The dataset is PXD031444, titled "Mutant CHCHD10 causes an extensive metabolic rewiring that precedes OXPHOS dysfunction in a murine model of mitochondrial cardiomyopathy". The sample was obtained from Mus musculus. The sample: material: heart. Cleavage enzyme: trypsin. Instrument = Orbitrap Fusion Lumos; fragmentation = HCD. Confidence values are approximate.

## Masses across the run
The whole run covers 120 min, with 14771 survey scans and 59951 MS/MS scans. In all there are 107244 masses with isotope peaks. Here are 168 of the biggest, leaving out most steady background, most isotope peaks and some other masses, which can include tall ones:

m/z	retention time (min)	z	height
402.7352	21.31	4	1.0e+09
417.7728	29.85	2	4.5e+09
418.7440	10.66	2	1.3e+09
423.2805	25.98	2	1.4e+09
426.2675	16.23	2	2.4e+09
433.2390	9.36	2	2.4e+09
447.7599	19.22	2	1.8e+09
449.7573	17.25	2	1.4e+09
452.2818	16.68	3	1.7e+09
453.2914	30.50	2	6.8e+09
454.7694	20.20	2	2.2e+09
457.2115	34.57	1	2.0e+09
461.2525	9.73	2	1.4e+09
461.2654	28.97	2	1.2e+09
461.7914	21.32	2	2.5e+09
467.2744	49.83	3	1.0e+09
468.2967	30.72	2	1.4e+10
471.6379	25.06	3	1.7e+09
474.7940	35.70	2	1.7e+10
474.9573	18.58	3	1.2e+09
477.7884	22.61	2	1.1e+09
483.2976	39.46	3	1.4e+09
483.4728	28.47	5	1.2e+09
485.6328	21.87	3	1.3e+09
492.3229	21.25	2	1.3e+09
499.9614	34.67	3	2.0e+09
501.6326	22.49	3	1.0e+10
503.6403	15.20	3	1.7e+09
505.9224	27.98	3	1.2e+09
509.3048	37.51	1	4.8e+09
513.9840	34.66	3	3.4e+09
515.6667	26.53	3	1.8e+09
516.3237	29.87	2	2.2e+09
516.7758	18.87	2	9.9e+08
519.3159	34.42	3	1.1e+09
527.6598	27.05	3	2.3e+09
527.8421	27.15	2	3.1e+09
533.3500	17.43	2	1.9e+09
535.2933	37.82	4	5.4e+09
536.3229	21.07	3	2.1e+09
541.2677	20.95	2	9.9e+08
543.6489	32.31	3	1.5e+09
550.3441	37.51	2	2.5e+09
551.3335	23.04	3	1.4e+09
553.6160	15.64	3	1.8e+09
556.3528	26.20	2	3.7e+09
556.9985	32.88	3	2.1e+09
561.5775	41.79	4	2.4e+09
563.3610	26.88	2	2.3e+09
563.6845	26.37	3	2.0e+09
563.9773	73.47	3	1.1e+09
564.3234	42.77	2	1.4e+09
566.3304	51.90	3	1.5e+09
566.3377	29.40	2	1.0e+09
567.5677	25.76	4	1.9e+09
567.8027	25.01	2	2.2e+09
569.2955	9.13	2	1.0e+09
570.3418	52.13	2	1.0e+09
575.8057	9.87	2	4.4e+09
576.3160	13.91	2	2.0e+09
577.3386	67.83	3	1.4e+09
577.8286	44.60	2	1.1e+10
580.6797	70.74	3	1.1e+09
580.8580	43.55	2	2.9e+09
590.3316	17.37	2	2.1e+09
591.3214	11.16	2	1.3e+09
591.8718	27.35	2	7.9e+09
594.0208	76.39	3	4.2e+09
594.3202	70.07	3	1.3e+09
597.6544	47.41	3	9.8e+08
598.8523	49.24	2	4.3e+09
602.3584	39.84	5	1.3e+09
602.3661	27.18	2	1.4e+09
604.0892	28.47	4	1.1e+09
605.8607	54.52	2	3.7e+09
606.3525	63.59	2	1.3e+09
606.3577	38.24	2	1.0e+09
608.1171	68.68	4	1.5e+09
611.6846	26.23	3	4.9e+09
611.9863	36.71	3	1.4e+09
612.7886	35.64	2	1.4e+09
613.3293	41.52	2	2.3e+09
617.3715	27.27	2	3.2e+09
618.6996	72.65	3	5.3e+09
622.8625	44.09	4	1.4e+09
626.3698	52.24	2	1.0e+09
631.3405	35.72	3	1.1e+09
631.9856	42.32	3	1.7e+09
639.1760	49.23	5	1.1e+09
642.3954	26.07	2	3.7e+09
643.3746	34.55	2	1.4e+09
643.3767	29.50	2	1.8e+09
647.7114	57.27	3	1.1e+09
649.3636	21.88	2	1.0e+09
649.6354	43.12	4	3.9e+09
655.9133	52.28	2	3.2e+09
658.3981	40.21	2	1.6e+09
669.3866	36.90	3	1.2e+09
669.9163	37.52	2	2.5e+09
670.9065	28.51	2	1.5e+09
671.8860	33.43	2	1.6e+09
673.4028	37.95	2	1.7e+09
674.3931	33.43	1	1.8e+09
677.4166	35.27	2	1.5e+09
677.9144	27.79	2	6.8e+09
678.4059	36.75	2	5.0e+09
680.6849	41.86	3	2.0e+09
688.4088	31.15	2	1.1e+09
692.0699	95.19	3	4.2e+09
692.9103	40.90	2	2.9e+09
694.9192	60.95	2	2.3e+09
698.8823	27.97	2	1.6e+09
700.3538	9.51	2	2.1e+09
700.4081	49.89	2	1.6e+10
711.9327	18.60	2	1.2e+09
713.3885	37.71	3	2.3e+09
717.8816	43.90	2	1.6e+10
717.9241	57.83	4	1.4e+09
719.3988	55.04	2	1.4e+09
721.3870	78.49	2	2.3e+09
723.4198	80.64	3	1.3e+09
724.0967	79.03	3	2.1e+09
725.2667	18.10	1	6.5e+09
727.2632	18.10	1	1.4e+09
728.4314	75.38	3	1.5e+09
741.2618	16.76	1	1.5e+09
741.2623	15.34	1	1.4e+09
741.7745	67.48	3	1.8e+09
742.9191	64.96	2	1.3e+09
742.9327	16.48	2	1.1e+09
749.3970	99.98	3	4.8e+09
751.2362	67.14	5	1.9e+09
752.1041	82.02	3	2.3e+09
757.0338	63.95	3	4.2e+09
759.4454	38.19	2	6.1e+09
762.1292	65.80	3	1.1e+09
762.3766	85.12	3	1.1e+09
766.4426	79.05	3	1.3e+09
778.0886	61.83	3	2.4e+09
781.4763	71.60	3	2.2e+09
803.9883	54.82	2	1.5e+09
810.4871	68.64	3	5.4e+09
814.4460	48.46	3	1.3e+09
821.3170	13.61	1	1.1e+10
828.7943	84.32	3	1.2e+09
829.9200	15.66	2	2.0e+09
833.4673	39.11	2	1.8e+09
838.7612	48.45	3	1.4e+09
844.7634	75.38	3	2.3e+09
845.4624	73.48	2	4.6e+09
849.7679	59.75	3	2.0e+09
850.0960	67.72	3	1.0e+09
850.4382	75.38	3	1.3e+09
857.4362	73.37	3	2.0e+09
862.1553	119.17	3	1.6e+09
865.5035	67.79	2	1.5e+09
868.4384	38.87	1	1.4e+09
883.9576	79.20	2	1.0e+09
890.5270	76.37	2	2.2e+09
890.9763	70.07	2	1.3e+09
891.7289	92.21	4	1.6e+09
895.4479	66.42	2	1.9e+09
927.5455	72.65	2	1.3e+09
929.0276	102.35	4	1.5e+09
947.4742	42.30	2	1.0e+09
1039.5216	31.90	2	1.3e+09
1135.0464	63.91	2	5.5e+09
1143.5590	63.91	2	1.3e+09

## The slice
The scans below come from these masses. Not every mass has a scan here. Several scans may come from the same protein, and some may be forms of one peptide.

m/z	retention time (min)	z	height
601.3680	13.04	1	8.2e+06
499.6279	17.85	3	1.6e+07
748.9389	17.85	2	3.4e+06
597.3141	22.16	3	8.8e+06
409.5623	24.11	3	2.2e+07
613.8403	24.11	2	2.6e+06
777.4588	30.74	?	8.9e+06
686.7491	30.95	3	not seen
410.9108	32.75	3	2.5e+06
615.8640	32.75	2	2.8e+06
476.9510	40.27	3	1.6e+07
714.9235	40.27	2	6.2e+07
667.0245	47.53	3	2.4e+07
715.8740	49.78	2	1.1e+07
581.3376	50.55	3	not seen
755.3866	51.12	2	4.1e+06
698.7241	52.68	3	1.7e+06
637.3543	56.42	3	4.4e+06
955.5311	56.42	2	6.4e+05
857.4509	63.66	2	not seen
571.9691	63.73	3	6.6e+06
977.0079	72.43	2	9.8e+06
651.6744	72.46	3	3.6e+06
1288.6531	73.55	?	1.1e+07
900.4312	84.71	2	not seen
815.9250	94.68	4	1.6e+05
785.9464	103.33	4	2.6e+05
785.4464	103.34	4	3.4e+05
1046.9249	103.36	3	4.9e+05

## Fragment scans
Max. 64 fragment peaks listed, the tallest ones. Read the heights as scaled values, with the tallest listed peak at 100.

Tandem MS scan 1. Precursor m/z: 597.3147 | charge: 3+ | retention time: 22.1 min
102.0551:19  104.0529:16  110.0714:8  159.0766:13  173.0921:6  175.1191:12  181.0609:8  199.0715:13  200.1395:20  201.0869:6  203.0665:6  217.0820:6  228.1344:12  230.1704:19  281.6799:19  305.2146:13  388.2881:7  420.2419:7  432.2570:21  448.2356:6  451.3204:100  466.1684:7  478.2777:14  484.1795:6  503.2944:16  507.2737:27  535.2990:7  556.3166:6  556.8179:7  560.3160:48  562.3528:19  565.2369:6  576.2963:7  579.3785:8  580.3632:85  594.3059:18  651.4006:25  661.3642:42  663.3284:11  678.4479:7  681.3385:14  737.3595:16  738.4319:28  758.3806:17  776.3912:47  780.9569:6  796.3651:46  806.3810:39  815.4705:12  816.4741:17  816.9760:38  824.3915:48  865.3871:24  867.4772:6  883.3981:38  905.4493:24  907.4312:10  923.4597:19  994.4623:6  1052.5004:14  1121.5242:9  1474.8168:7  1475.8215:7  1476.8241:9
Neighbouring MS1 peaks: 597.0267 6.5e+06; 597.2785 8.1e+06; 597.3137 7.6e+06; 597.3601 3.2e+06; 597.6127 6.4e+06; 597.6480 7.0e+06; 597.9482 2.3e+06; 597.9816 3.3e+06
Candidate: NIIHGSDSVESAEK(+304.21)
How sure: 99%
Peaks accounted for: 102.0551 [immonium E] | 110.0714 [immonium H] | 159.0766 [int(SA)] | 173.0921 [int(AE-CO)] | 199.0715 [int(ES-H2O)] | 200.1395 [a2] | 201.0869 [int(AE)] | 203.0665 [int(SD)] | 217.0820 [int(ES)] | 228.1344 [b2] | 281.6799 [y2-H2O^2] | 305.2146 [cleaved tag] | 451.3204 [y1] | 478.2777 [b4] | 535.2990 [b5] | 562.3528 [y2-H2O] | 576.2963 [y8-NH3^2] | 580.3632 [y2] | 651.4006 [y3] | 737.3595 [b7] | 738.4319 [y4] | 806.3810 [b8-H2O] | 824.3915 [b8] | 867.4772 [y5] | 905.4493 [b9-H2O] | 923.4597 [b9] | 1052.5004 [b10] | 1121.5242 [b11-H2O]

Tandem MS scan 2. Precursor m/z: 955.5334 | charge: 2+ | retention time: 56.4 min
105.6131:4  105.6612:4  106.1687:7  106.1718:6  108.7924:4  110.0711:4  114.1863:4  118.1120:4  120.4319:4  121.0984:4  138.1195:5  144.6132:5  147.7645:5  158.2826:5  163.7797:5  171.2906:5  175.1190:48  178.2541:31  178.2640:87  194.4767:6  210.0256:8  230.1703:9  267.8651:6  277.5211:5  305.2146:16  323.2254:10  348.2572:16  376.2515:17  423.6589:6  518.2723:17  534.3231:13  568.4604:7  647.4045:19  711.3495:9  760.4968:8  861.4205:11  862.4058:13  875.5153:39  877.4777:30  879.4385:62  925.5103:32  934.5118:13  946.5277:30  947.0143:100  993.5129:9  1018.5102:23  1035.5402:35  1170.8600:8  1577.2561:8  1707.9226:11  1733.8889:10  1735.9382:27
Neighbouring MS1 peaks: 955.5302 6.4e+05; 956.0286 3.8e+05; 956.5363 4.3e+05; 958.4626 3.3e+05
Candidate: (+304.21)-ASALIDRPAPYFER
How sure: 90%
Peaks accounted for: 175.1190 [y1] | 305.2146 [cleaved tag] | 348.2572 [a1] | 376.2515 [b1] | 518.2723 [y8^2] | 534.3231 [b3] | 647.4045 [b4] | 711.3495 [y5] | 760.4968 [b5] | 861.4205 [y7-H2O] | 862.4058 [y7-NH3] | 875.5153 [b6] | 879.4385 [y7] | 946.5277 [prec-H2O^2] | 947.0143 [prec-NH3^2] | 1018.5102 [y8-NH3] | 1035.5402 [y8] | 1735.9382 [b13]

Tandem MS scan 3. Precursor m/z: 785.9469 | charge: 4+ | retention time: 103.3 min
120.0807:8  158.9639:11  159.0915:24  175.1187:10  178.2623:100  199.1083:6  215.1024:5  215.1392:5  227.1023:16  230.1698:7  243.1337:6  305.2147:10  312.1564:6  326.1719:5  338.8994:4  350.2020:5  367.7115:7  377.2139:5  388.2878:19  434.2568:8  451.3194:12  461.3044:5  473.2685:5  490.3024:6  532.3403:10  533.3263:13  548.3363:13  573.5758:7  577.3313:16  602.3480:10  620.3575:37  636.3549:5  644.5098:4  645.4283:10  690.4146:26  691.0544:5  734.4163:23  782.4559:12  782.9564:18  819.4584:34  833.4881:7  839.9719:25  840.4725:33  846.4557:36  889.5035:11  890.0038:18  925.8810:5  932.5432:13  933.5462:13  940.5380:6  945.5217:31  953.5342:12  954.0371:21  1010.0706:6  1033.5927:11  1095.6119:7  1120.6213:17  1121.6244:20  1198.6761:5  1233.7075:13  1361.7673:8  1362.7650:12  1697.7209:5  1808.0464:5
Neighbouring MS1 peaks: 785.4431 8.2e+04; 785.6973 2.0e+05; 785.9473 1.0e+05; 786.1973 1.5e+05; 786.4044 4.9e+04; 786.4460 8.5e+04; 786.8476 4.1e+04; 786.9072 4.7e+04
Candidate: (+304.21)-EVSPEVWK(+304.21)DVQLSTIELSITTR via the M+2 peak
How sure: 99%
Peaks accounted for: 159.0915 [immonium W] | 175.1187 [y1] | 199.1083 [int(PE-CO)] | 215.1024 [int(DV)] | 215.1392 [int(TI)] | 227.1023 [int(PE)] | 243.1337 [int(IE)] | 305.2147 [cleaved tag] | 326.1719 [int(PEV)] | 377.2139 [y3] | 434.2568 [b1] | 473.2685 [y4-NH3] | 490.3024 [y4] | 533.3263 [b2] | 548.3363 [int(K(+304.21)D)] | 577.3313 [y5] | 602.3480 [b3-H2O] | 620.3575 [b3] | 690.4146 [y6] | 734.4163 [int(WK(+304.21)D)] | 782.4559 [b8^2] | 782.9564 [b8^2 M+1] | 819.4584 [y7] | 833.4881 [int(VWK(+304.21)D)] | 839.9719 [b9^2] | 840.4725 [y19^3] | 846.4557 [b5] | 889.5035 [b10^2] | 890.0038 [b10^2 M+1] | 932.5432 [y8] | 933.5462 [y8 M+1] | 945.5217 [b6] | 953.5342 [b11^2] | 954.0371 [b11^2 M+1] | 1010.0706 [b12^2] | 1033.5927 [y9] | 1095.6119 [b14-NH3^2] | 1120.6213 [y10] | 1121.6244 [y10 M+1] | 1233.7075 [y11] | 1361.7673 [y12] | 1362.7650 [y12 M+1]

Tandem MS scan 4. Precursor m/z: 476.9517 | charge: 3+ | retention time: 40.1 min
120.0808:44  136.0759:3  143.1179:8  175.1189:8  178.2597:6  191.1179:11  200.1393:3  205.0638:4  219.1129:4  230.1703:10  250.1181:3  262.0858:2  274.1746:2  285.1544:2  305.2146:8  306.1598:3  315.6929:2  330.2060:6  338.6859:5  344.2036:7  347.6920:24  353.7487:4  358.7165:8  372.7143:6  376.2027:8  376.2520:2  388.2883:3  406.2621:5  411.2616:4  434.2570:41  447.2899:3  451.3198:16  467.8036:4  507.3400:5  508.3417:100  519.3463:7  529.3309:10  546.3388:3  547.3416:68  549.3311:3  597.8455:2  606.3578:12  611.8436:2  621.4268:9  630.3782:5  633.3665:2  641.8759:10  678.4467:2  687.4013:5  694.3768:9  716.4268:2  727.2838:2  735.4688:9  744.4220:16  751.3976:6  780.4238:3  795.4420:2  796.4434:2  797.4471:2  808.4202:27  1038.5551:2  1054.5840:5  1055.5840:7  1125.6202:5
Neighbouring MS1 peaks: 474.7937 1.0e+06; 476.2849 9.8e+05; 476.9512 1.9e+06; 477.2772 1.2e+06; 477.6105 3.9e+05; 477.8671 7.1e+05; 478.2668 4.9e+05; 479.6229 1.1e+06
Candidate: (+304.21)-ELM(+15.99)GGIGK(+304.21)
How sure: 99%
Peaks accounted for: 205.0638 [int(M(+15.99)G)] | 262.0858 [int(M(+15.99)GG)] | 285.1544 [int(GGIG)] | 305.2146 [cleaved tag] | 406.2621 [a1] | 434.2570 [b1] | 451.3198 [y1] | 508.3417 [y2] | 519.3463 [a2] | 529.3309 [b2-H2O] | 547.3416 [b2] | 621.4268 [y3] | 630.3782 [b3-CH4SO] | 678.4467 [y4] | 687.4013 [b4-CH4SO] | 694.3768 [b3] | 735.4688 [y5] | 744.4220 [b5-CH4SO] | 751.3976 [b4] | 780.4238 [a5] | 808.4202 [b5]

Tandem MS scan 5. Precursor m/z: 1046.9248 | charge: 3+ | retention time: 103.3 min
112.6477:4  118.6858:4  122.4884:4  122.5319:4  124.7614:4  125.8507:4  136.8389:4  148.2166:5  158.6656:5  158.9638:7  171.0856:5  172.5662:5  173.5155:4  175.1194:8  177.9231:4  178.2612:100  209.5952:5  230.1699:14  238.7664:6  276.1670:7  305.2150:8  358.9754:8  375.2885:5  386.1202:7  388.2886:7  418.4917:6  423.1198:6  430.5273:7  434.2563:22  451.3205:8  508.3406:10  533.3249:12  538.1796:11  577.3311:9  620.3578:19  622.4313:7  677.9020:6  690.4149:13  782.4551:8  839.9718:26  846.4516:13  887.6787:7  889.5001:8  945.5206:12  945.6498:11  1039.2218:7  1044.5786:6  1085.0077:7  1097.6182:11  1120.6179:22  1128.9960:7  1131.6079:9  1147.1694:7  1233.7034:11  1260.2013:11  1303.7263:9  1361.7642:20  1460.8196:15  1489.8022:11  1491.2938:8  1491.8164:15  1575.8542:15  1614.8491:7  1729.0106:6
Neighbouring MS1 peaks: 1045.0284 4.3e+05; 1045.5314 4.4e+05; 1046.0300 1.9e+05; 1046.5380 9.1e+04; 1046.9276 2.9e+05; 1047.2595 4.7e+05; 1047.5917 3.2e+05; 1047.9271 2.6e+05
Candidate: (+304.21)-EVSPEVWK(+304.21)DVQLSTIELSITTR
How sure: 99%
Peaks accounted for: 175.1194 [y1] | 276.1670 [y2] | 305.2150 [cleaved tag] | 434.2563 [b1] | 533.3249 [b2] | 577.3311 [y5] | 620.3578 [b3] | 690.4149 [y6] | 782.4551 [b8^2] | 839.9718 [b9^2] | 846.4516 [b5] | 889.5001 [b10^2] | 945.5206 [b6] | 1044.5786 [b13-H2O^2] | 1097.6182 [y16^2] | 1120.6179 [y10] | 1131.6079 [b7] | 1147.1694 [y17^2] | 1233.7034 [y11] | 1260.2013 [y19^2] | 1303.7263 [y20^2] | 1361.7642 [y12] | 1460.8196 [y13] | 1575.8542 [y14]

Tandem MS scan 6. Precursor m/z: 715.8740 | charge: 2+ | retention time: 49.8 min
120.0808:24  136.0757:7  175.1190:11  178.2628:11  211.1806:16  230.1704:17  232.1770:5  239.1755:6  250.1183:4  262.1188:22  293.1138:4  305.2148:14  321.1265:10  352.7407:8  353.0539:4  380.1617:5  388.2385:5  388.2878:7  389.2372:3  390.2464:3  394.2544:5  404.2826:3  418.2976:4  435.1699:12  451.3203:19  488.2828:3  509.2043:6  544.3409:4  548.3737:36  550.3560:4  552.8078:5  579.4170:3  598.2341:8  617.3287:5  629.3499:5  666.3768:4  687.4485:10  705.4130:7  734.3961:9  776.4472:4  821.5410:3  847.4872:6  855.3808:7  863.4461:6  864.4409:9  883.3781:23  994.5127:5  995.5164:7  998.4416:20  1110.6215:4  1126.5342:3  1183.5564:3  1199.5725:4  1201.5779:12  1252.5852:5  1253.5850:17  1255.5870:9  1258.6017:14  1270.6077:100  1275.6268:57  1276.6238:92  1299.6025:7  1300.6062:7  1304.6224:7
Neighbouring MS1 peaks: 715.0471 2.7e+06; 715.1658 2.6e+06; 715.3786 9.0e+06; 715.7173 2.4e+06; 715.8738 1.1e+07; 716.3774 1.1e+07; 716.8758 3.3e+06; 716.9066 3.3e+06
Candidate: (+42.01)-MFNYERPK(+304.21)
How sure: 99%
Peaks accounted for: 120.0808 [immonium F] | 136.0757 [immonium Y] | 305.2148 [cleaved tag] | 321.1265 [b2] | 435.1699 [b3] | 451.3203 [y1] | 548.3737 [y2] | 598.2341 [b4] | 629.3499 [y7^2] | 687.4485 [y3-NH3] | 855.3808 [a6] | 883.3781 [b6] | 1110.6215 [y6]

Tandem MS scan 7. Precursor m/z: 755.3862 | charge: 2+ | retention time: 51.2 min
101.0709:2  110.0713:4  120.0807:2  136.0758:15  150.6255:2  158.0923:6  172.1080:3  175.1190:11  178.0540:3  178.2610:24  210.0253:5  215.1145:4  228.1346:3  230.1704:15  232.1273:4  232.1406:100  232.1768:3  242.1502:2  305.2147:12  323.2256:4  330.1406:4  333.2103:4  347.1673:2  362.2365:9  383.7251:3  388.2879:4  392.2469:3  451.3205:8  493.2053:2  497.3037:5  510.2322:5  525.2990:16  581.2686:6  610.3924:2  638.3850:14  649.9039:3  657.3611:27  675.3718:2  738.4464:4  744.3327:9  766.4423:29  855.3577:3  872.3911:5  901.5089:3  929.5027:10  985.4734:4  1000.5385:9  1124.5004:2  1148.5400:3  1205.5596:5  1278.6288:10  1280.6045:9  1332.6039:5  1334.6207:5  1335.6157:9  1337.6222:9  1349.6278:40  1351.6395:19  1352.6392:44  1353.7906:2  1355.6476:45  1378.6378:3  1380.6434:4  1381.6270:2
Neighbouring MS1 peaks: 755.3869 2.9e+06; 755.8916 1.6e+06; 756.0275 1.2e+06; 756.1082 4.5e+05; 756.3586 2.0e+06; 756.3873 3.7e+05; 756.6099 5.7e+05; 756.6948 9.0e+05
Candidate: (+304.21)-GYLQYAYDGR
How sure: 99%
Peaks accounted for: 101.0709 [immonium Q] | 136.0758 [immonium Y] | 158.0923 [y1-NH3] | 175.1190 [y1] | 215.1145 [y2-NH3] | 232.1406 [y2] | 242.1502 [int(LQ)] | 305.2147 [cleaved tag] | 330.1406 [y3-NH3] | 347.1673 [y3] | 362.2365 [b1] | 493.2053 [y4-NH3] | 497.3037 [a2] | 510.2322 [y4] | 525.2990 [b2] | 581.2686 [y5] | 610.3924 [a3] | 638.3850 [b3] | 738.4464 [a4] | 744.3327 [y6] | 766.4423 [b4] | 855.3577 [y7-NH3] | 872.3911 [y7] | 901.5089 [a5] | 929.5027 [b5] | 985.4734 [y8] | 1000.5385 [b6] | 1148.5400 [y9] | 1278.6288 [b8]

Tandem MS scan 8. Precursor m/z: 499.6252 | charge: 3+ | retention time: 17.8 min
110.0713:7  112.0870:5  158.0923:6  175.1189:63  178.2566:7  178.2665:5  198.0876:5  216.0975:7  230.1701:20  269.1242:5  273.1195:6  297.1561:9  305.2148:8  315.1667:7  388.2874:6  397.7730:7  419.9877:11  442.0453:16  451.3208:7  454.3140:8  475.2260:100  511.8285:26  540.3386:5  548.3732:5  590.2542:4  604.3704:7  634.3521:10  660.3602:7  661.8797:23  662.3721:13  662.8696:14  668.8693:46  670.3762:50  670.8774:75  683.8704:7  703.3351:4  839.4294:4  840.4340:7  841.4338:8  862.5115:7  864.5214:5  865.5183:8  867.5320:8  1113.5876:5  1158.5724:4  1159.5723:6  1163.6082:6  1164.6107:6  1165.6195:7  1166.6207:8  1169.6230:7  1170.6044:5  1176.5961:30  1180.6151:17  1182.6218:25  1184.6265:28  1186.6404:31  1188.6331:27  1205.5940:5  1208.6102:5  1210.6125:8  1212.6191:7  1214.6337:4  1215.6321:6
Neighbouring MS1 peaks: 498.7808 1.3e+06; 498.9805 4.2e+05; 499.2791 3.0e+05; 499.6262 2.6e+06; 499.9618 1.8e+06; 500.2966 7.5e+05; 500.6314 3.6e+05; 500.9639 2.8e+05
Candidate: (+304.21)-GK(+304.21)LDGQDR
How sure: 90%
Peaks accounted for: 112.0870 [immonium R-NH3] | 158.0923 [y1-NH3] | 175.1189 [y1] | 273.1195 [y2-NH3] | 305.2148 [cleaved tag] | 397.7730 [b2^2] | 454.3140 [b3^2] | 475.2260 [y4] | 511.8285 [b4^2] | 540.3386 [b5^2] | 590.2542 [y5] | 604.3704 [b6^2] | 661.8797 [b7^2] | 703.3351 [y6]

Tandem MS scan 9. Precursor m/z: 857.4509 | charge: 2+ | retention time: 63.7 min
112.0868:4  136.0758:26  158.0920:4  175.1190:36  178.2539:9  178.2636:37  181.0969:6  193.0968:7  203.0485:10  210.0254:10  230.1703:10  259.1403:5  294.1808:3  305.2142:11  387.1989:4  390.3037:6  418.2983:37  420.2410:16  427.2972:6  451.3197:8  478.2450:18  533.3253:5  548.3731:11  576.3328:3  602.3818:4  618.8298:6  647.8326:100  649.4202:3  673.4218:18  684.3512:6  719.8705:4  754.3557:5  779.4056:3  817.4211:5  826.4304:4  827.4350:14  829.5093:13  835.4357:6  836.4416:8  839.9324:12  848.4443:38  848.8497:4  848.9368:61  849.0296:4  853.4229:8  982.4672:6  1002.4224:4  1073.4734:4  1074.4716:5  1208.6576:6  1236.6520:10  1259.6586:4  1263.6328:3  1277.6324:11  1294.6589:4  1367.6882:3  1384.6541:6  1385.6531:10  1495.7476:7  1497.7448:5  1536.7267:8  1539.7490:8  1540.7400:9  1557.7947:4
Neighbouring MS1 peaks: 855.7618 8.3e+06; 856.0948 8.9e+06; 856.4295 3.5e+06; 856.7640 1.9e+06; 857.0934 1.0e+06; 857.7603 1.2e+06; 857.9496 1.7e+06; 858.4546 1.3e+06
Candidate: (+304.21)-DGVREVFEMATR
How sure: 99%
Peaks accounted for: 112.0868 [immonium R-NH3] | 158.0920 [y1-NH3] | 175.1190 [y1] | 259.1403 [y2-NH3] | 305.2142 [cleaved tag] | 420.2410 [b1] | 478.2450 [y4] | 576.3328 [b3] | 618.8298 [b8^2] | 647.8326 [y11^2] | 684.3512 [b9^2] | 719.8705 [b10^2] | 754.3557 [y6] | 848.4443 [prec-H2O^2] | 848.9368 [prec-NH3^2] | 853.4229 [y7] | 982.4672 [y8] | 1208.6576 [a8] | 1236.6520 [b8] | 1277.6324 [y11-NH3] | 1294.6589 [y11] | 1367.6882 [b9]

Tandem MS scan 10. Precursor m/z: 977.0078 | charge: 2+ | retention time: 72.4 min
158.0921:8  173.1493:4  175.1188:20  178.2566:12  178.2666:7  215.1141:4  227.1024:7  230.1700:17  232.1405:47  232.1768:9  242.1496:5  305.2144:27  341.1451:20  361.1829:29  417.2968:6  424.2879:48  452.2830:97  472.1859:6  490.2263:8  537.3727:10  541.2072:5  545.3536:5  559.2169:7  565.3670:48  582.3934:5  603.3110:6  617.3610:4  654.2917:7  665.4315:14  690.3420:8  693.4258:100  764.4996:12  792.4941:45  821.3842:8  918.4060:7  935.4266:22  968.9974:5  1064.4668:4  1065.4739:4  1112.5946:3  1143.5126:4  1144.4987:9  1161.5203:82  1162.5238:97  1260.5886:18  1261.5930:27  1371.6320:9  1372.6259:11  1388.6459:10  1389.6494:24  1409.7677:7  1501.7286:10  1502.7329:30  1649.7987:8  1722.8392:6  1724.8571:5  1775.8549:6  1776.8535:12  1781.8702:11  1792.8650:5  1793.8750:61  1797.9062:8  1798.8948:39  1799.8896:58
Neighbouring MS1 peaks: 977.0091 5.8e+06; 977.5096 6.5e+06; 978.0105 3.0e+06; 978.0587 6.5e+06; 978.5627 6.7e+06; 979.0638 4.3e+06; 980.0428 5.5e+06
Candidate: (+304.21)-FIQVPENMSIEEGR
How sure: 99%
Peaks accounted for: 158.0921 [y1-NH3] | 175.1188 [y1] | 215.1141 [y2-NH3] | 227.1024 [int(PE)] | 232.1405 [y2] | 242.1496 [int(IQ)] | 305.2144 [cleaved tag] | 341.1451 [int(PEN)] | 361.1829 [y3] | 424.2879 [a1] | 452.2830 [b1] | 472.1859 [int(PENM)] | 490.2263 [y4] | 537.3727 [a2] | 559.2169 [int(PENMS)] | 565.3670 [b2] | 603.3110 [y5] | 665.4315 [a3] | 690.3420 [y6] | 693.4258 [b3] | 764.4996 [a4] | 792.4941 [b4] | 821.3842 [y7] | 918.4060 [y8-NH3] | 935.4266 [y8] | 1064.4668 [y9] | 1065.4739 [y9 M+1] | 1143.5126 [y10-H2O] | 1144.4987 [y10-NH3] | 1161.5203 [y10] | 1162.5238 [y10 M+1] | 1260.5886 [y11] | 1261.5930 [y11 M+1] | 1371.6320 [y12-NH3] | 1372.6259 [y12-NH3 M+1] | 1388.6459 [y12] | 1501.7286 [y13]

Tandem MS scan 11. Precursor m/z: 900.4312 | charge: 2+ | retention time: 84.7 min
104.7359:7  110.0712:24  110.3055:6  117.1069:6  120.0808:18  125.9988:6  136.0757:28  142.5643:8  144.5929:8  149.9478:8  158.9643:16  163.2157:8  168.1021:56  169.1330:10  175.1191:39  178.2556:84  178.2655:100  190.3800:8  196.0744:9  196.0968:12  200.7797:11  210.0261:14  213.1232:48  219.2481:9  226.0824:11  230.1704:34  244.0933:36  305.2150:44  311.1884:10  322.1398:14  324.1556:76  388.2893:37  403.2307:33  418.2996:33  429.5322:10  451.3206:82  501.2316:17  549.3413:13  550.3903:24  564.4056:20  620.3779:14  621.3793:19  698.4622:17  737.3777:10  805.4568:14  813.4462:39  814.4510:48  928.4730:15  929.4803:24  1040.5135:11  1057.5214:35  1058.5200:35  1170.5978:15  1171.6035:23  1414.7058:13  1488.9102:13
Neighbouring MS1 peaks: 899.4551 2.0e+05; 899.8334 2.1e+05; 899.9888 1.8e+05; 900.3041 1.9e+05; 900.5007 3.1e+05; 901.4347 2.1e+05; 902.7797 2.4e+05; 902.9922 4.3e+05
Candidate: not identified

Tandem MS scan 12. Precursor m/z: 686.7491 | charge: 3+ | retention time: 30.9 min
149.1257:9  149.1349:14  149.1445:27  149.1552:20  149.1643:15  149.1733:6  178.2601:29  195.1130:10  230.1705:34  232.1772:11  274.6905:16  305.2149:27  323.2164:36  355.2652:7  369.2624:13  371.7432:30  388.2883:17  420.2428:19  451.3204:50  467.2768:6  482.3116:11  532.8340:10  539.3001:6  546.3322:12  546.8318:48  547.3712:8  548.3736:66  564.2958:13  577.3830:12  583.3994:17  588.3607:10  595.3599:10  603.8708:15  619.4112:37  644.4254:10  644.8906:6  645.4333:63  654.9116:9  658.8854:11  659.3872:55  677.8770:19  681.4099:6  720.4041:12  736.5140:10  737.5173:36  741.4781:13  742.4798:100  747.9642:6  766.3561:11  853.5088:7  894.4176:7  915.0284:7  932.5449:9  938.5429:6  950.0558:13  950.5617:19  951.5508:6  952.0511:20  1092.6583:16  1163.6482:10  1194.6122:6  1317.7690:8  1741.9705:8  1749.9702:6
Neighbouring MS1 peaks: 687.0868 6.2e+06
Candidate: no reliable match

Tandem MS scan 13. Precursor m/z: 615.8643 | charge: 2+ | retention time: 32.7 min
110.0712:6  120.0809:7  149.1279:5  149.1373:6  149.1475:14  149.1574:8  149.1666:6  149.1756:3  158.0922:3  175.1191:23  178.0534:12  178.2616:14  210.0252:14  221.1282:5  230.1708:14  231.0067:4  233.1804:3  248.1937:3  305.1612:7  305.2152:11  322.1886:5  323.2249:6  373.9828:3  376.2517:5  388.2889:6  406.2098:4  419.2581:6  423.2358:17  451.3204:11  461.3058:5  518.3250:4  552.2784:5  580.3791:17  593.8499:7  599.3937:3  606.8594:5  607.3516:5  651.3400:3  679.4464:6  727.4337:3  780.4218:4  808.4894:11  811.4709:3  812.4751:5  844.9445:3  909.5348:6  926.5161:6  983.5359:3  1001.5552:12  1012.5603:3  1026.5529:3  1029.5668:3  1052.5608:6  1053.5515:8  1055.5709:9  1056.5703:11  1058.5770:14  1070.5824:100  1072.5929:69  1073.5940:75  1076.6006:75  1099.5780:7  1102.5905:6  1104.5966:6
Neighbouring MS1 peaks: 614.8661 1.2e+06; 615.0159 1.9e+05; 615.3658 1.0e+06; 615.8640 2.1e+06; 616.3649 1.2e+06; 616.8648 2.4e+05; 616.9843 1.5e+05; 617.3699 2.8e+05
Candidate: FK(+304.21)VETFR
How sure: 99%
Peaks accounted for: 120.0809 [immonium F] | 158.0922 [y1-NH3] | 175.1191 [y1] | 305.1612 [y2-NH3] | 305.2152 [cleaved tag] | 322.1886 [y2] | 406.2098 [y3-NH3] | 423.2358 [y3] | 552.2784 [y4] | 580.3791 [b2] | 606.8594 [prec-H2O^2] | 607.3516 [prec-NH3^2] | 651.3400 [y5] | 679.4464 [b3] | 808.4894 [b4] | 909.5348 [b5]

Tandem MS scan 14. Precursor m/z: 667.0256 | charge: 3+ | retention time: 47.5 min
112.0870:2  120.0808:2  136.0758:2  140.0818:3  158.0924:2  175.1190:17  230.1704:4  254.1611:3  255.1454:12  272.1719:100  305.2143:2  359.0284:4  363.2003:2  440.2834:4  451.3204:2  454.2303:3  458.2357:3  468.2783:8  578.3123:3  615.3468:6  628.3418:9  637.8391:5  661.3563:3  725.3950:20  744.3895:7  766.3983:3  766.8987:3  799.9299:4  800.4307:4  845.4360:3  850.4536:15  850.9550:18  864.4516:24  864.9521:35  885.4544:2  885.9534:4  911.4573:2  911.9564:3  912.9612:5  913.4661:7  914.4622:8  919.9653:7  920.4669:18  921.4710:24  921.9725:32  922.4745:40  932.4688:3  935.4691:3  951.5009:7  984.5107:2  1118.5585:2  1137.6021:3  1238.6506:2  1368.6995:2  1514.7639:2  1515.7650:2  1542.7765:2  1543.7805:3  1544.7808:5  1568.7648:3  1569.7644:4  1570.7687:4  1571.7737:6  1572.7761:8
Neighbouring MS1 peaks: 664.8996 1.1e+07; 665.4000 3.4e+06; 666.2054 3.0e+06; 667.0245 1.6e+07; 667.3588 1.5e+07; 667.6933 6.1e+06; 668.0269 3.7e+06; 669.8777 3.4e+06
Candidate: (+304.21)-YFETSVSRPGLGEPR
How sure: 99%
Peaks accounted for: 112.0870 [immonium R-NH3] | 120.0808 [immonium F] | 136.0758 [immonium Y] | 158.0924 [y1-NH3] | 175.1190 [y1] | 254.1611 [y2-H2O] | 255.1454 [y2-NH3] | 272.1719 [y2] | 305.2143 [cleaved tag] | 363.2003 [y7^2] | 440.2834 [a1] | 454.2303 [int(PGLGE)] | 458.2357 [y4] | 468.2783 [b1] | 615.3468 [b2] | 628.3418 [y6] | 637.8391 [b8^2] | 725.3950 [y7] | 744.3895 [b3] | 766.3983 [y14^2] | 766.8987 [y14^2 M+1] | 799.9299 [b12^2] | 800.4307 [b12^2 M+1] | 845.4360 [b4] | 864.4516 [b13^2] | 864.9521 [b13^2 M+1] | 914.4622 [b5-H2O] | 932.4688 [b5] | 951.5009 [y9-NH3] | 1137.6021 [y11-NH3] | 1238.6506 [y12-NH3] | 1514.7639 [y14-NH3] | 1515.7650 [y14-NH3 M+1]

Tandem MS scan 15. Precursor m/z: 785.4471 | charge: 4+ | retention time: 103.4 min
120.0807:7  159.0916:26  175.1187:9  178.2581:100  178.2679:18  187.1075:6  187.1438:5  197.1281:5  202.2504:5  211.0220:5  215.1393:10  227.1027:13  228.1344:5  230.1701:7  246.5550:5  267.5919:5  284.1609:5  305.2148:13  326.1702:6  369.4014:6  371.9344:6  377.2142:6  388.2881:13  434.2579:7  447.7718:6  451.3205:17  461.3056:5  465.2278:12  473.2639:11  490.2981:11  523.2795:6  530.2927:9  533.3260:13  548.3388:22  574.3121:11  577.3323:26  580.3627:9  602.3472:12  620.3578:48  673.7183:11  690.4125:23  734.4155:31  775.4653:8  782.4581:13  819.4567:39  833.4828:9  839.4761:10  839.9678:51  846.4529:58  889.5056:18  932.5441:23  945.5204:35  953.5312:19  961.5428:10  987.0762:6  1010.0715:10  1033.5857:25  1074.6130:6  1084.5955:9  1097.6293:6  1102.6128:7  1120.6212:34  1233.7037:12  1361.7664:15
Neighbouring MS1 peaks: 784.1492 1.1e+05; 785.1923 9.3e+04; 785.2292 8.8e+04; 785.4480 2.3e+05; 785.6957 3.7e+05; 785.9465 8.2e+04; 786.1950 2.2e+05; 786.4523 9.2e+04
The same neutral mass as scan 5, at another charge and at about the same time. The peaks in common include that scan's b10^2, y1, y5, y6, y10, y11, y12 and y16^2.
Candidate: (+304.21)-EVSPEVWK(+304.21)DVQLSTIELSITTR
How sure: 99%
Peaks accounted for: 159.0916 [immonium W] | 175.1187 [y1] | 187.1075 [int(VS)] | 187.1438 [int(TI-CO)] | 197.1281 [int(TI-H2O)] | 215.1393 [int(TI)] | 227.1027 [int(PE)] | 228.1344 [int(VQ)] | 284.1609 [int(VSP)] | 305.2148 [cleaved tag] | 326.1702 [int(PEV)] | 377.2142 [y3] | 434.2579 [b1] | 490.2981 [y4] | 533.3260 [b2] | 548.3388 [int(K(+304.21)D)] | 577.3323 [y5] | 602.3472 [b3-H2O] | 620.3578 [b3] | 690.4125 [y6] | 734.4155 [int(WK(+304.21)D)] | 775.4653 [int(K(+304.21)DVQ)] | 782.4581 [b8^2] | 819.4567 [y7] | 833.4828 [int(VWK(+304.21)D)] | 839.9678 [b9^2] | 846.4529 [b5] | 889.5056 [b10^2] | 932.5441 [y8] | 945.5204 [b6] | 953.5312 [b11^2] | 1010.0715 [b12^2] | 1033.5857 [y9] | 1097.6293 [y16^2] | 1102.6128 [y10-H2O] | 1120.6212 [y10] | 1233.7037 [y11] | 1361.7664 [y12]

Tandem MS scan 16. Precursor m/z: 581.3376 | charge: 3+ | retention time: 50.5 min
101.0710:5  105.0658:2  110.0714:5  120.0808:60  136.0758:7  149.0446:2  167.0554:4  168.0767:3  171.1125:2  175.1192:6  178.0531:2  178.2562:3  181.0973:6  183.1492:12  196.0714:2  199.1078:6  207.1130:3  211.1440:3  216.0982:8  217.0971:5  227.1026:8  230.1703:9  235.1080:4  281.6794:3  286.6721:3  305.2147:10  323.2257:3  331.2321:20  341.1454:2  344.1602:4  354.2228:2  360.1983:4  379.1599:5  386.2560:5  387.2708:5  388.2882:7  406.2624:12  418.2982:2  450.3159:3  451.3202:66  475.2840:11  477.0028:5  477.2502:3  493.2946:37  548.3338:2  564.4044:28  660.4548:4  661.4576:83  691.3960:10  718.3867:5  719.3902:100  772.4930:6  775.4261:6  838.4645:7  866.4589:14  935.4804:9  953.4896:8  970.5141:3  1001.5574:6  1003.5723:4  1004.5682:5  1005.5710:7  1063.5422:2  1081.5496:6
Candidate: (+304.21)-TSPEFSQPLK(+304.21)
How sure: 99%
Peaks accounted for: 101.0710 [immonium Q] | 120.0808 [immonium F] | 183.1492 [int(PL-CO)] | 199.1078 [int(PE-CO)] | 207.1130 [int(FS-CO)] | 211.1440 [int(PL)] | 216.0982 [int(SQ)] | 217.0971 [int(FS-H2O)] | 227.1026 [int(PE)] | 235.1080 [int(FS)] | 305.2147 [cleaved tag] | 331.2321 [y3^2] | 406.2624 [b1] | 451.3202 [y1] | 475.2840 [b2-H2O] | 493.2946 [b2] | 564.4044 [y2] | 661.4576 [y3] | 691.3960 [a4] | 719.3902 [b4] | 772.4930 [y4-NH3] | 838.4645 [a5] | 866.4589 [b5] | 935.4804 [b6-H2O] | 953.4896 [b6] | 1063.5422 [b7-H2O] | 1081.5496 [b7]

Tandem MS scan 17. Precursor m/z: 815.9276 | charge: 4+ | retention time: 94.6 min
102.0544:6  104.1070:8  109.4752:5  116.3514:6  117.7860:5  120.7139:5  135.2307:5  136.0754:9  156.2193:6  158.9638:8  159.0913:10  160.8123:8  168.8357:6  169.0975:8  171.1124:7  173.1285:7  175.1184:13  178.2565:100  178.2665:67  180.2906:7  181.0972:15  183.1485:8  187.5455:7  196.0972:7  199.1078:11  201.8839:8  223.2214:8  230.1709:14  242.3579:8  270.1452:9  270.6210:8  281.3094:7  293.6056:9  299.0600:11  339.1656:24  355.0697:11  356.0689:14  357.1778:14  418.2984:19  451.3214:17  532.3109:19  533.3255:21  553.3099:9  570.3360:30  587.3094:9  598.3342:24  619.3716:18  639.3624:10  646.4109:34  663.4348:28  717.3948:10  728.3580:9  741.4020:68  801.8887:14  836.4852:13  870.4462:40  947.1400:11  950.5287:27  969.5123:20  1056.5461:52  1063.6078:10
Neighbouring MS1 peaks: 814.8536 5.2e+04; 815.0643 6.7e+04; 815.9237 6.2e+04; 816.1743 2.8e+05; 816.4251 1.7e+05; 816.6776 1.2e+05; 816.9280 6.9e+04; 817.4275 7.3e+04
Candidate: (+304.21)-LDLW(+3.99)NLNNDTEVPTASISVEGNPALNR
How sure: 40%
Peaks accounted for: 102.0544 [immonium E] | 159.0913 [immonium W] | 175.1184 [y1] | 270.1452 [int(PTA)] | 357.1778 [int(PTAS)] | 418.2984 [b1] | 533.3255 [b2] | 553.3099 [y5-NH3] | 570.3360 [y5] | 646.4109 [b3] | 741.4020 [y7] | 836.4852 [b4] | 870.4462 [y8] | 950.5287 [b5] | 969.5123 [y9] | 1056.5461 [y10] | 1063.6078 [b6]

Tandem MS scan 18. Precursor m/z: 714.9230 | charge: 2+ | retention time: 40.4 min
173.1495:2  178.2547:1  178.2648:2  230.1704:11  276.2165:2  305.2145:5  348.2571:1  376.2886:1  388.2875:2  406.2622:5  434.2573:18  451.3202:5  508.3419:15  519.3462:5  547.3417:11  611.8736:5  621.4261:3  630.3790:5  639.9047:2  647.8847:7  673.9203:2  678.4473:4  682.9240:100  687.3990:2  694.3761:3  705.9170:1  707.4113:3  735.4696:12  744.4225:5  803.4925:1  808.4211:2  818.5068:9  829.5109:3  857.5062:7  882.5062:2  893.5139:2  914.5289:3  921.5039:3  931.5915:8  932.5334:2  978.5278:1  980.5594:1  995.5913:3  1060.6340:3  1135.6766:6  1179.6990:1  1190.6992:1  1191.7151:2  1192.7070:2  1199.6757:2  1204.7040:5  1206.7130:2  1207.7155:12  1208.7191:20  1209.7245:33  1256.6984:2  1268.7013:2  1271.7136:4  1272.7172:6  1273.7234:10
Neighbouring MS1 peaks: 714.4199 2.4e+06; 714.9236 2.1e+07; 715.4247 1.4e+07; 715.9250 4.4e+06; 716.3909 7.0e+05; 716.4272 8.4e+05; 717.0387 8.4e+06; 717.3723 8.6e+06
The same neutral mass as scan 4, in a different charge state and at about the same time. Recurring here: scan 4's b2, b3, b5, y1, y2, y3, y4 and y5.
Candidate: (+304.21)-ELM(+15.99)GGIGK(+304.21)
How sure: 99%
Peaks accounted for: 305.2145 [cleaved tag] | 406.2622 [a1] | 434.2573 [b1] | 451.3202 [y1] | 508.3419 [y2] | 519.3462 [a2] | 547.3417 [b2] | 621.4261 [y3] | 630.3790 [b3-CH4SO] | 678.4473 [y4] | 682.9240 [prec-CH4SO^2] | 687.3990 [b4-CH4SO] | 694.3761 [b3] | 705.9170 [prec-H2O^2] | 735.4696 [y5] | 744.4225 [b5-CH4SO] | 808.4211 [b5] | 818.5068 [y6-CH4SO] | 857.5062 [b6-CH4SO] | 882.5062 [y6] | 893.5139 [a6] | 914.5289 [b7-CH4SO] | 921.5039 [b6] | 931.5915 [y7-CH4SO] | 978.5278 [b7] | 995.5913 [y7]

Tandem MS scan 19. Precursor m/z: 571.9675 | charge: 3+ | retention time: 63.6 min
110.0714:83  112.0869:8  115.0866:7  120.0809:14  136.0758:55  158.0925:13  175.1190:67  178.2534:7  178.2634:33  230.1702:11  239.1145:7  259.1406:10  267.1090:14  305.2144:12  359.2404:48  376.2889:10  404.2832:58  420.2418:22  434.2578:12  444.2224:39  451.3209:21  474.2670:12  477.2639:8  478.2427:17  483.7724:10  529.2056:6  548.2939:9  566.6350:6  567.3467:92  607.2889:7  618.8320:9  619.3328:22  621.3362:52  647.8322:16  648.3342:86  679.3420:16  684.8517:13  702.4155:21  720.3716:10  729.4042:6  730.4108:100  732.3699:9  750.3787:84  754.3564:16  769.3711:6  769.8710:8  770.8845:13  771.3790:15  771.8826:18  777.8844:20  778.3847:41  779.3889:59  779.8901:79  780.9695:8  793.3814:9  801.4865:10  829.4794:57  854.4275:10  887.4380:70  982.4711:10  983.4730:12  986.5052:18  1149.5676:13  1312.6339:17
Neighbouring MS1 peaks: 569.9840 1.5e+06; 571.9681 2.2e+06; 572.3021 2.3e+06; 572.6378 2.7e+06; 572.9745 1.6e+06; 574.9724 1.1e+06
The same neutral mass as scan 9, in a different charge state and at about the same time. Shared peaks include scan 9's b1, b8^2, y1, y4, y6, y8 and y11^2.
Candidate: (+304.21)-DGVREVFEMATR
How sure: 90%
Peaks accounted for: 112.0869 [immonium R-NH3] | 120.0809 [immonium F] | 158.0925 [y1-NH3] | 175.1190 [y1] | 259.1406 [y2-NH3] | 305.2144 [cleaved tag] | 420.2418 [b1] | 477.2639 [b2] | 478.2427 [y4] | 607.2889 [y5] | 618.8320 [b8^2] | 647.8322 [y11^2] | 754.3564 [y6] | 982.4711 [y8] | 983.4730 [y8 M+1]
Likely co-fragmented peptide: (+304.21)-VYYVHEFDALR (3+, m/z 572.64): 359.2404 [y3] | 474.2670 [y4] | 567.3467 [b2] | 621.3362 [y5] | 730.4108 [b3] | 750.3787 [y6] | 829.4794 [b4] | 887.4380 [y7] | 986.5052 [y8] | 1149.5676 [y9] | 1312.6339 [y10]

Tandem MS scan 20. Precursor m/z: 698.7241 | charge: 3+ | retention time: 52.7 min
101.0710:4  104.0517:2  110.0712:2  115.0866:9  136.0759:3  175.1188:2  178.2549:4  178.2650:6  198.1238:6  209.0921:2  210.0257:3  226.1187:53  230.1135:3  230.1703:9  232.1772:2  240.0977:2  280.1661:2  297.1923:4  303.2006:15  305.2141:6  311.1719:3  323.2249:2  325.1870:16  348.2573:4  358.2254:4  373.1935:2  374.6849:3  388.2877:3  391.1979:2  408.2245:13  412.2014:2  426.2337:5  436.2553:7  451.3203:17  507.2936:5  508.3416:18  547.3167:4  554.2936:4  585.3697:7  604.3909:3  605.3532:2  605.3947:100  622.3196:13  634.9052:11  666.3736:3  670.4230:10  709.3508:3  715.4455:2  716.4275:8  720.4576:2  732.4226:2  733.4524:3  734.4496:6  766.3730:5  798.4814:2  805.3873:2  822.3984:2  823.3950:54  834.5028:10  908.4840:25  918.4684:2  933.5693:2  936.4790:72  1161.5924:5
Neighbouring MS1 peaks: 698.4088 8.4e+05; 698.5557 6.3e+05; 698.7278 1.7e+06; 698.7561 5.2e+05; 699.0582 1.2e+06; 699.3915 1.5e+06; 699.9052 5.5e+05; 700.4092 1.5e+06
Candidate: (+304.21)-MADSGGLPQVTQPGK(+304.21)
How sure: 99%
Peaks accounted for: 101.0710 [immonium Q] | 104.0517 [immonium M] | 198.1238 [int(PQ-CO)] | 226.1187 [int(PQ)] | 230.1135 [int(TQ)] | 303.2006 [y3^2] | 305.2141 [cleaved tag] | 325.1870 [int(PQV)] | 426.2337 [int(PQVT)] | 436.2553 [b1] | 451.3203 [y1] | 507.2936 [b2] | 508.3416 [y2] | 554.2936 [int(PQVTQ)] | 605.3947 [y3] | 622.3196 [b3] | 709.3508 [b4] | 715.4455 [y4-H2O] | 716.4275 [y4-NH3] | 733.4524 [y4] | 766.3730 [b5] | 805.3873 [b6-H2O] | 823.3950 [b6] | 834.5028 [y5] | 908.4840 [a7] | 918.4684 [b7-H2O] | 933.5693 [y6] | 936.4790 [b7] | 1161.5924 [b9]

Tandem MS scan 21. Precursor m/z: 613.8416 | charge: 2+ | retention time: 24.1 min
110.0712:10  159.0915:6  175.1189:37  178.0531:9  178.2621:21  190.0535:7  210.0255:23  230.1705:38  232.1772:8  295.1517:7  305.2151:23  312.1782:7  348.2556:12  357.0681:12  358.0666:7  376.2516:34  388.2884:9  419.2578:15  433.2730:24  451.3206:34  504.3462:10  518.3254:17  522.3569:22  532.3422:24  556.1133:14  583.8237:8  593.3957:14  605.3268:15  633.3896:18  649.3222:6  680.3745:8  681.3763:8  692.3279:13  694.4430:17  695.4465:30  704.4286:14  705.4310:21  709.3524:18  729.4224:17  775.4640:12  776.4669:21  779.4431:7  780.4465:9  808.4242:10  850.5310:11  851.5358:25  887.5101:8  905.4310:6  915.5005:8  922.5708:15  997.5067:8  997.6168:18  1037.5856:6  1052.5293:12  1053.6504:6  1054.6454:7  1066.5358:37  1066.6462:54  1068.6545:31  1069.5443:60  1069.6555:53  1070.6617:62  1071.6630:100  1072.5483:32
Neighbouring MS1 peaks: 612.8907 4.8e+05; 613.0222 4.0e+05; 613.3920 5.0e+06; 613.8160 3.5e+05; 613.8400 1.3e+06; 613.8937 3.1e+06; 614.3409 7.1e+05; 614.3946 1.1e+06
Candidate: (+304.21)-NVPNWHR
How sure: 90%
Peaks accounted for: 110.0712 [immonium H] | 159.0915 [immonium W] | 175.1189 [y1] | 295.1517 [y2-NH3] | 305.2151 [cleaved tag] | 312.1782 [y2] | 419.2578 [b1] | 518.3254 [b2] | 605.3268 [prec-NH3^2] | 692.3279 [y5-NH3] | 709.3524 [y5] | 729.4224 [b4] | 808.4242 [y6] | 887.5101 [a5] | 915.5005 [b5]
Likely co-fragmented peptide: (+304.21)-AGVTAAK(+304.21) (2+, m/z 613.39): 433.2730 [b2] | 451.3206 [y1] | 522.3569 [y2] | 532.3422 [b3] | 593.3957 [y3] | 633.3896 [b4] | 694.4430 [y4] | 704.4286 [b5] | 775.4640 [b6] | 850.5310 [y6]

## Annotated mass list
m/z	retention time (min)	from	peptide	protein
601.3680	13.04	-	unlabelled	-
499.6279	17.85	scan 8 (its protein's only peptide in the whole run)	(+304.21)-GK(+304.21)LDGQDR	Sirt3 (rests on one peptide)
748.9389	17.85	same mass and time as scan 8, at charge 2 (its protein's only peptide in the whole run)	(+304.21)-GK(+304.21)LDGQDR	Sirt3 (rests on one peptide)
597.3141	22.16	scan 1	NIIHGSDSVESAEK(+304.21)	Nme2
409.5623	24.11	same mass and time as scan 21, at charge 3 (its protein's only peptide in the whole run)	(+304.21)-NVPNWHR	Ran (rests on one peptide)
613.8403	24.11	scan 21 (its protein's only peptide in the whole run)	(+304.21)-NVPNWHR	Ran (rests on one peptide)
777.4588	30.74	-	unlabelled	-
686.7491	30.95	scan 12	unlabelled	-
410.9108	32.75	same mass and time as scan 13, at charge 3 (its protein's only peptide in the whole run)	FK(+304.21)VETFR	Pebp1 (rests on one peptide)
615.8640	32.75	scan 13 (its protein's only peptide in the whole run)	FK(+304.21)VETFR	Pebp1 (rests on one peptide)
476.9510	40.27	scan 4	(+304.21)-ELM(+15.99)GGIGK(+304.21)	Romo1
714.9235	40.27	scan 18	(+304.21)-ELM(+15.99)GGIGK(+304.21)	Romo1
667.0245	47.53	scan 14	(+304.21)-YFETSVSRPGLGEPR	H2-Q10
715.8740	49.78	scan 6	(+42.01)-MFNYERPK(+304.21)	Myot
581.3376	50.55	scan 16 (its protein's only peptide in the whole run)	(+304.21)-TSPEFSQPLK(+304.21)	Tmx1 (rests on one peptide)
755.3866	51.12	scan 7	(+304.21)-GYLQYAYDGR	H2-Q10
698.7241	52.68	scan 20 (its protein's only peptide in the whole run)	(+304.21)-MADSGGLPQVTQPGK(+304.21)	Ndrg4 (rests on one peptide)
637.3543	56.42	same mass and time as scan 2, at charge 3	(+304.21)-ASALIDRPAPYFER	Epb41l3
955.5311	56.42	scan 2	(+304.21)-ASALIDRPAPYFER	Epb41l3
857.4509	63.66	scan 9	(+304.21)-DGVREVFEMATR	Rhoa
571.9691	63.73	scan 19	(+304.21)-DGVREVFEMATR	Rhoa
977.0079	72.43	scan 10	(+304.21)-FIQVPENMSIEEGR	Myot
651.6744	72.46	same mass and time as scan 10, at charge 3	(+304.21)-FIQVPENMSIEEGR	Myot
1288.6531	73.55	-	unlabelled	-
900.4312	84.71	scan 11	unlabelled	-
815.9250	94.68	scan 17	(+304.21)-LDLW(+3.99)NLNNDTEVPTASISVEGNPALNR (only a guess)	Dync1i2, if the peptide is right
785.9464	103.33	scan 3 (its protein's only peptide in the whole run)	(+304.21)-EVSPEVWK(+304.21)DVQLSTIELSITTR via the M+2 peak	Agk (rests on one peptide)
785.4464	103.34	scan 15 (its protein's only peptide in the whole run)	(+304.21)-EVSPEVWK(+304.21)DVQLSTIELSITTR	Agk (rests on one peptide)
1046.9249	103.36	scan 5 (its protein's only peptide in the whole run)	(+304.21)-EVSPEVWK(+304.21)DVQLSTIELSITTR	Agk (rests on one peptide)

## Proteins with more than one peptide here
- Scans 6 and 10: 2 peptides of Myotilin (Myot, Q9JIF9). These scans cover residues 1-8 and 250-263 of its 496 residues.
- Scans 7 and 14: 2 peptides of H-2 class I histocompatibility antigen, Q10 alpha chain (H2-Q10, P01898). These scans cover residues 31-45 and 136-145 of its 325 residues.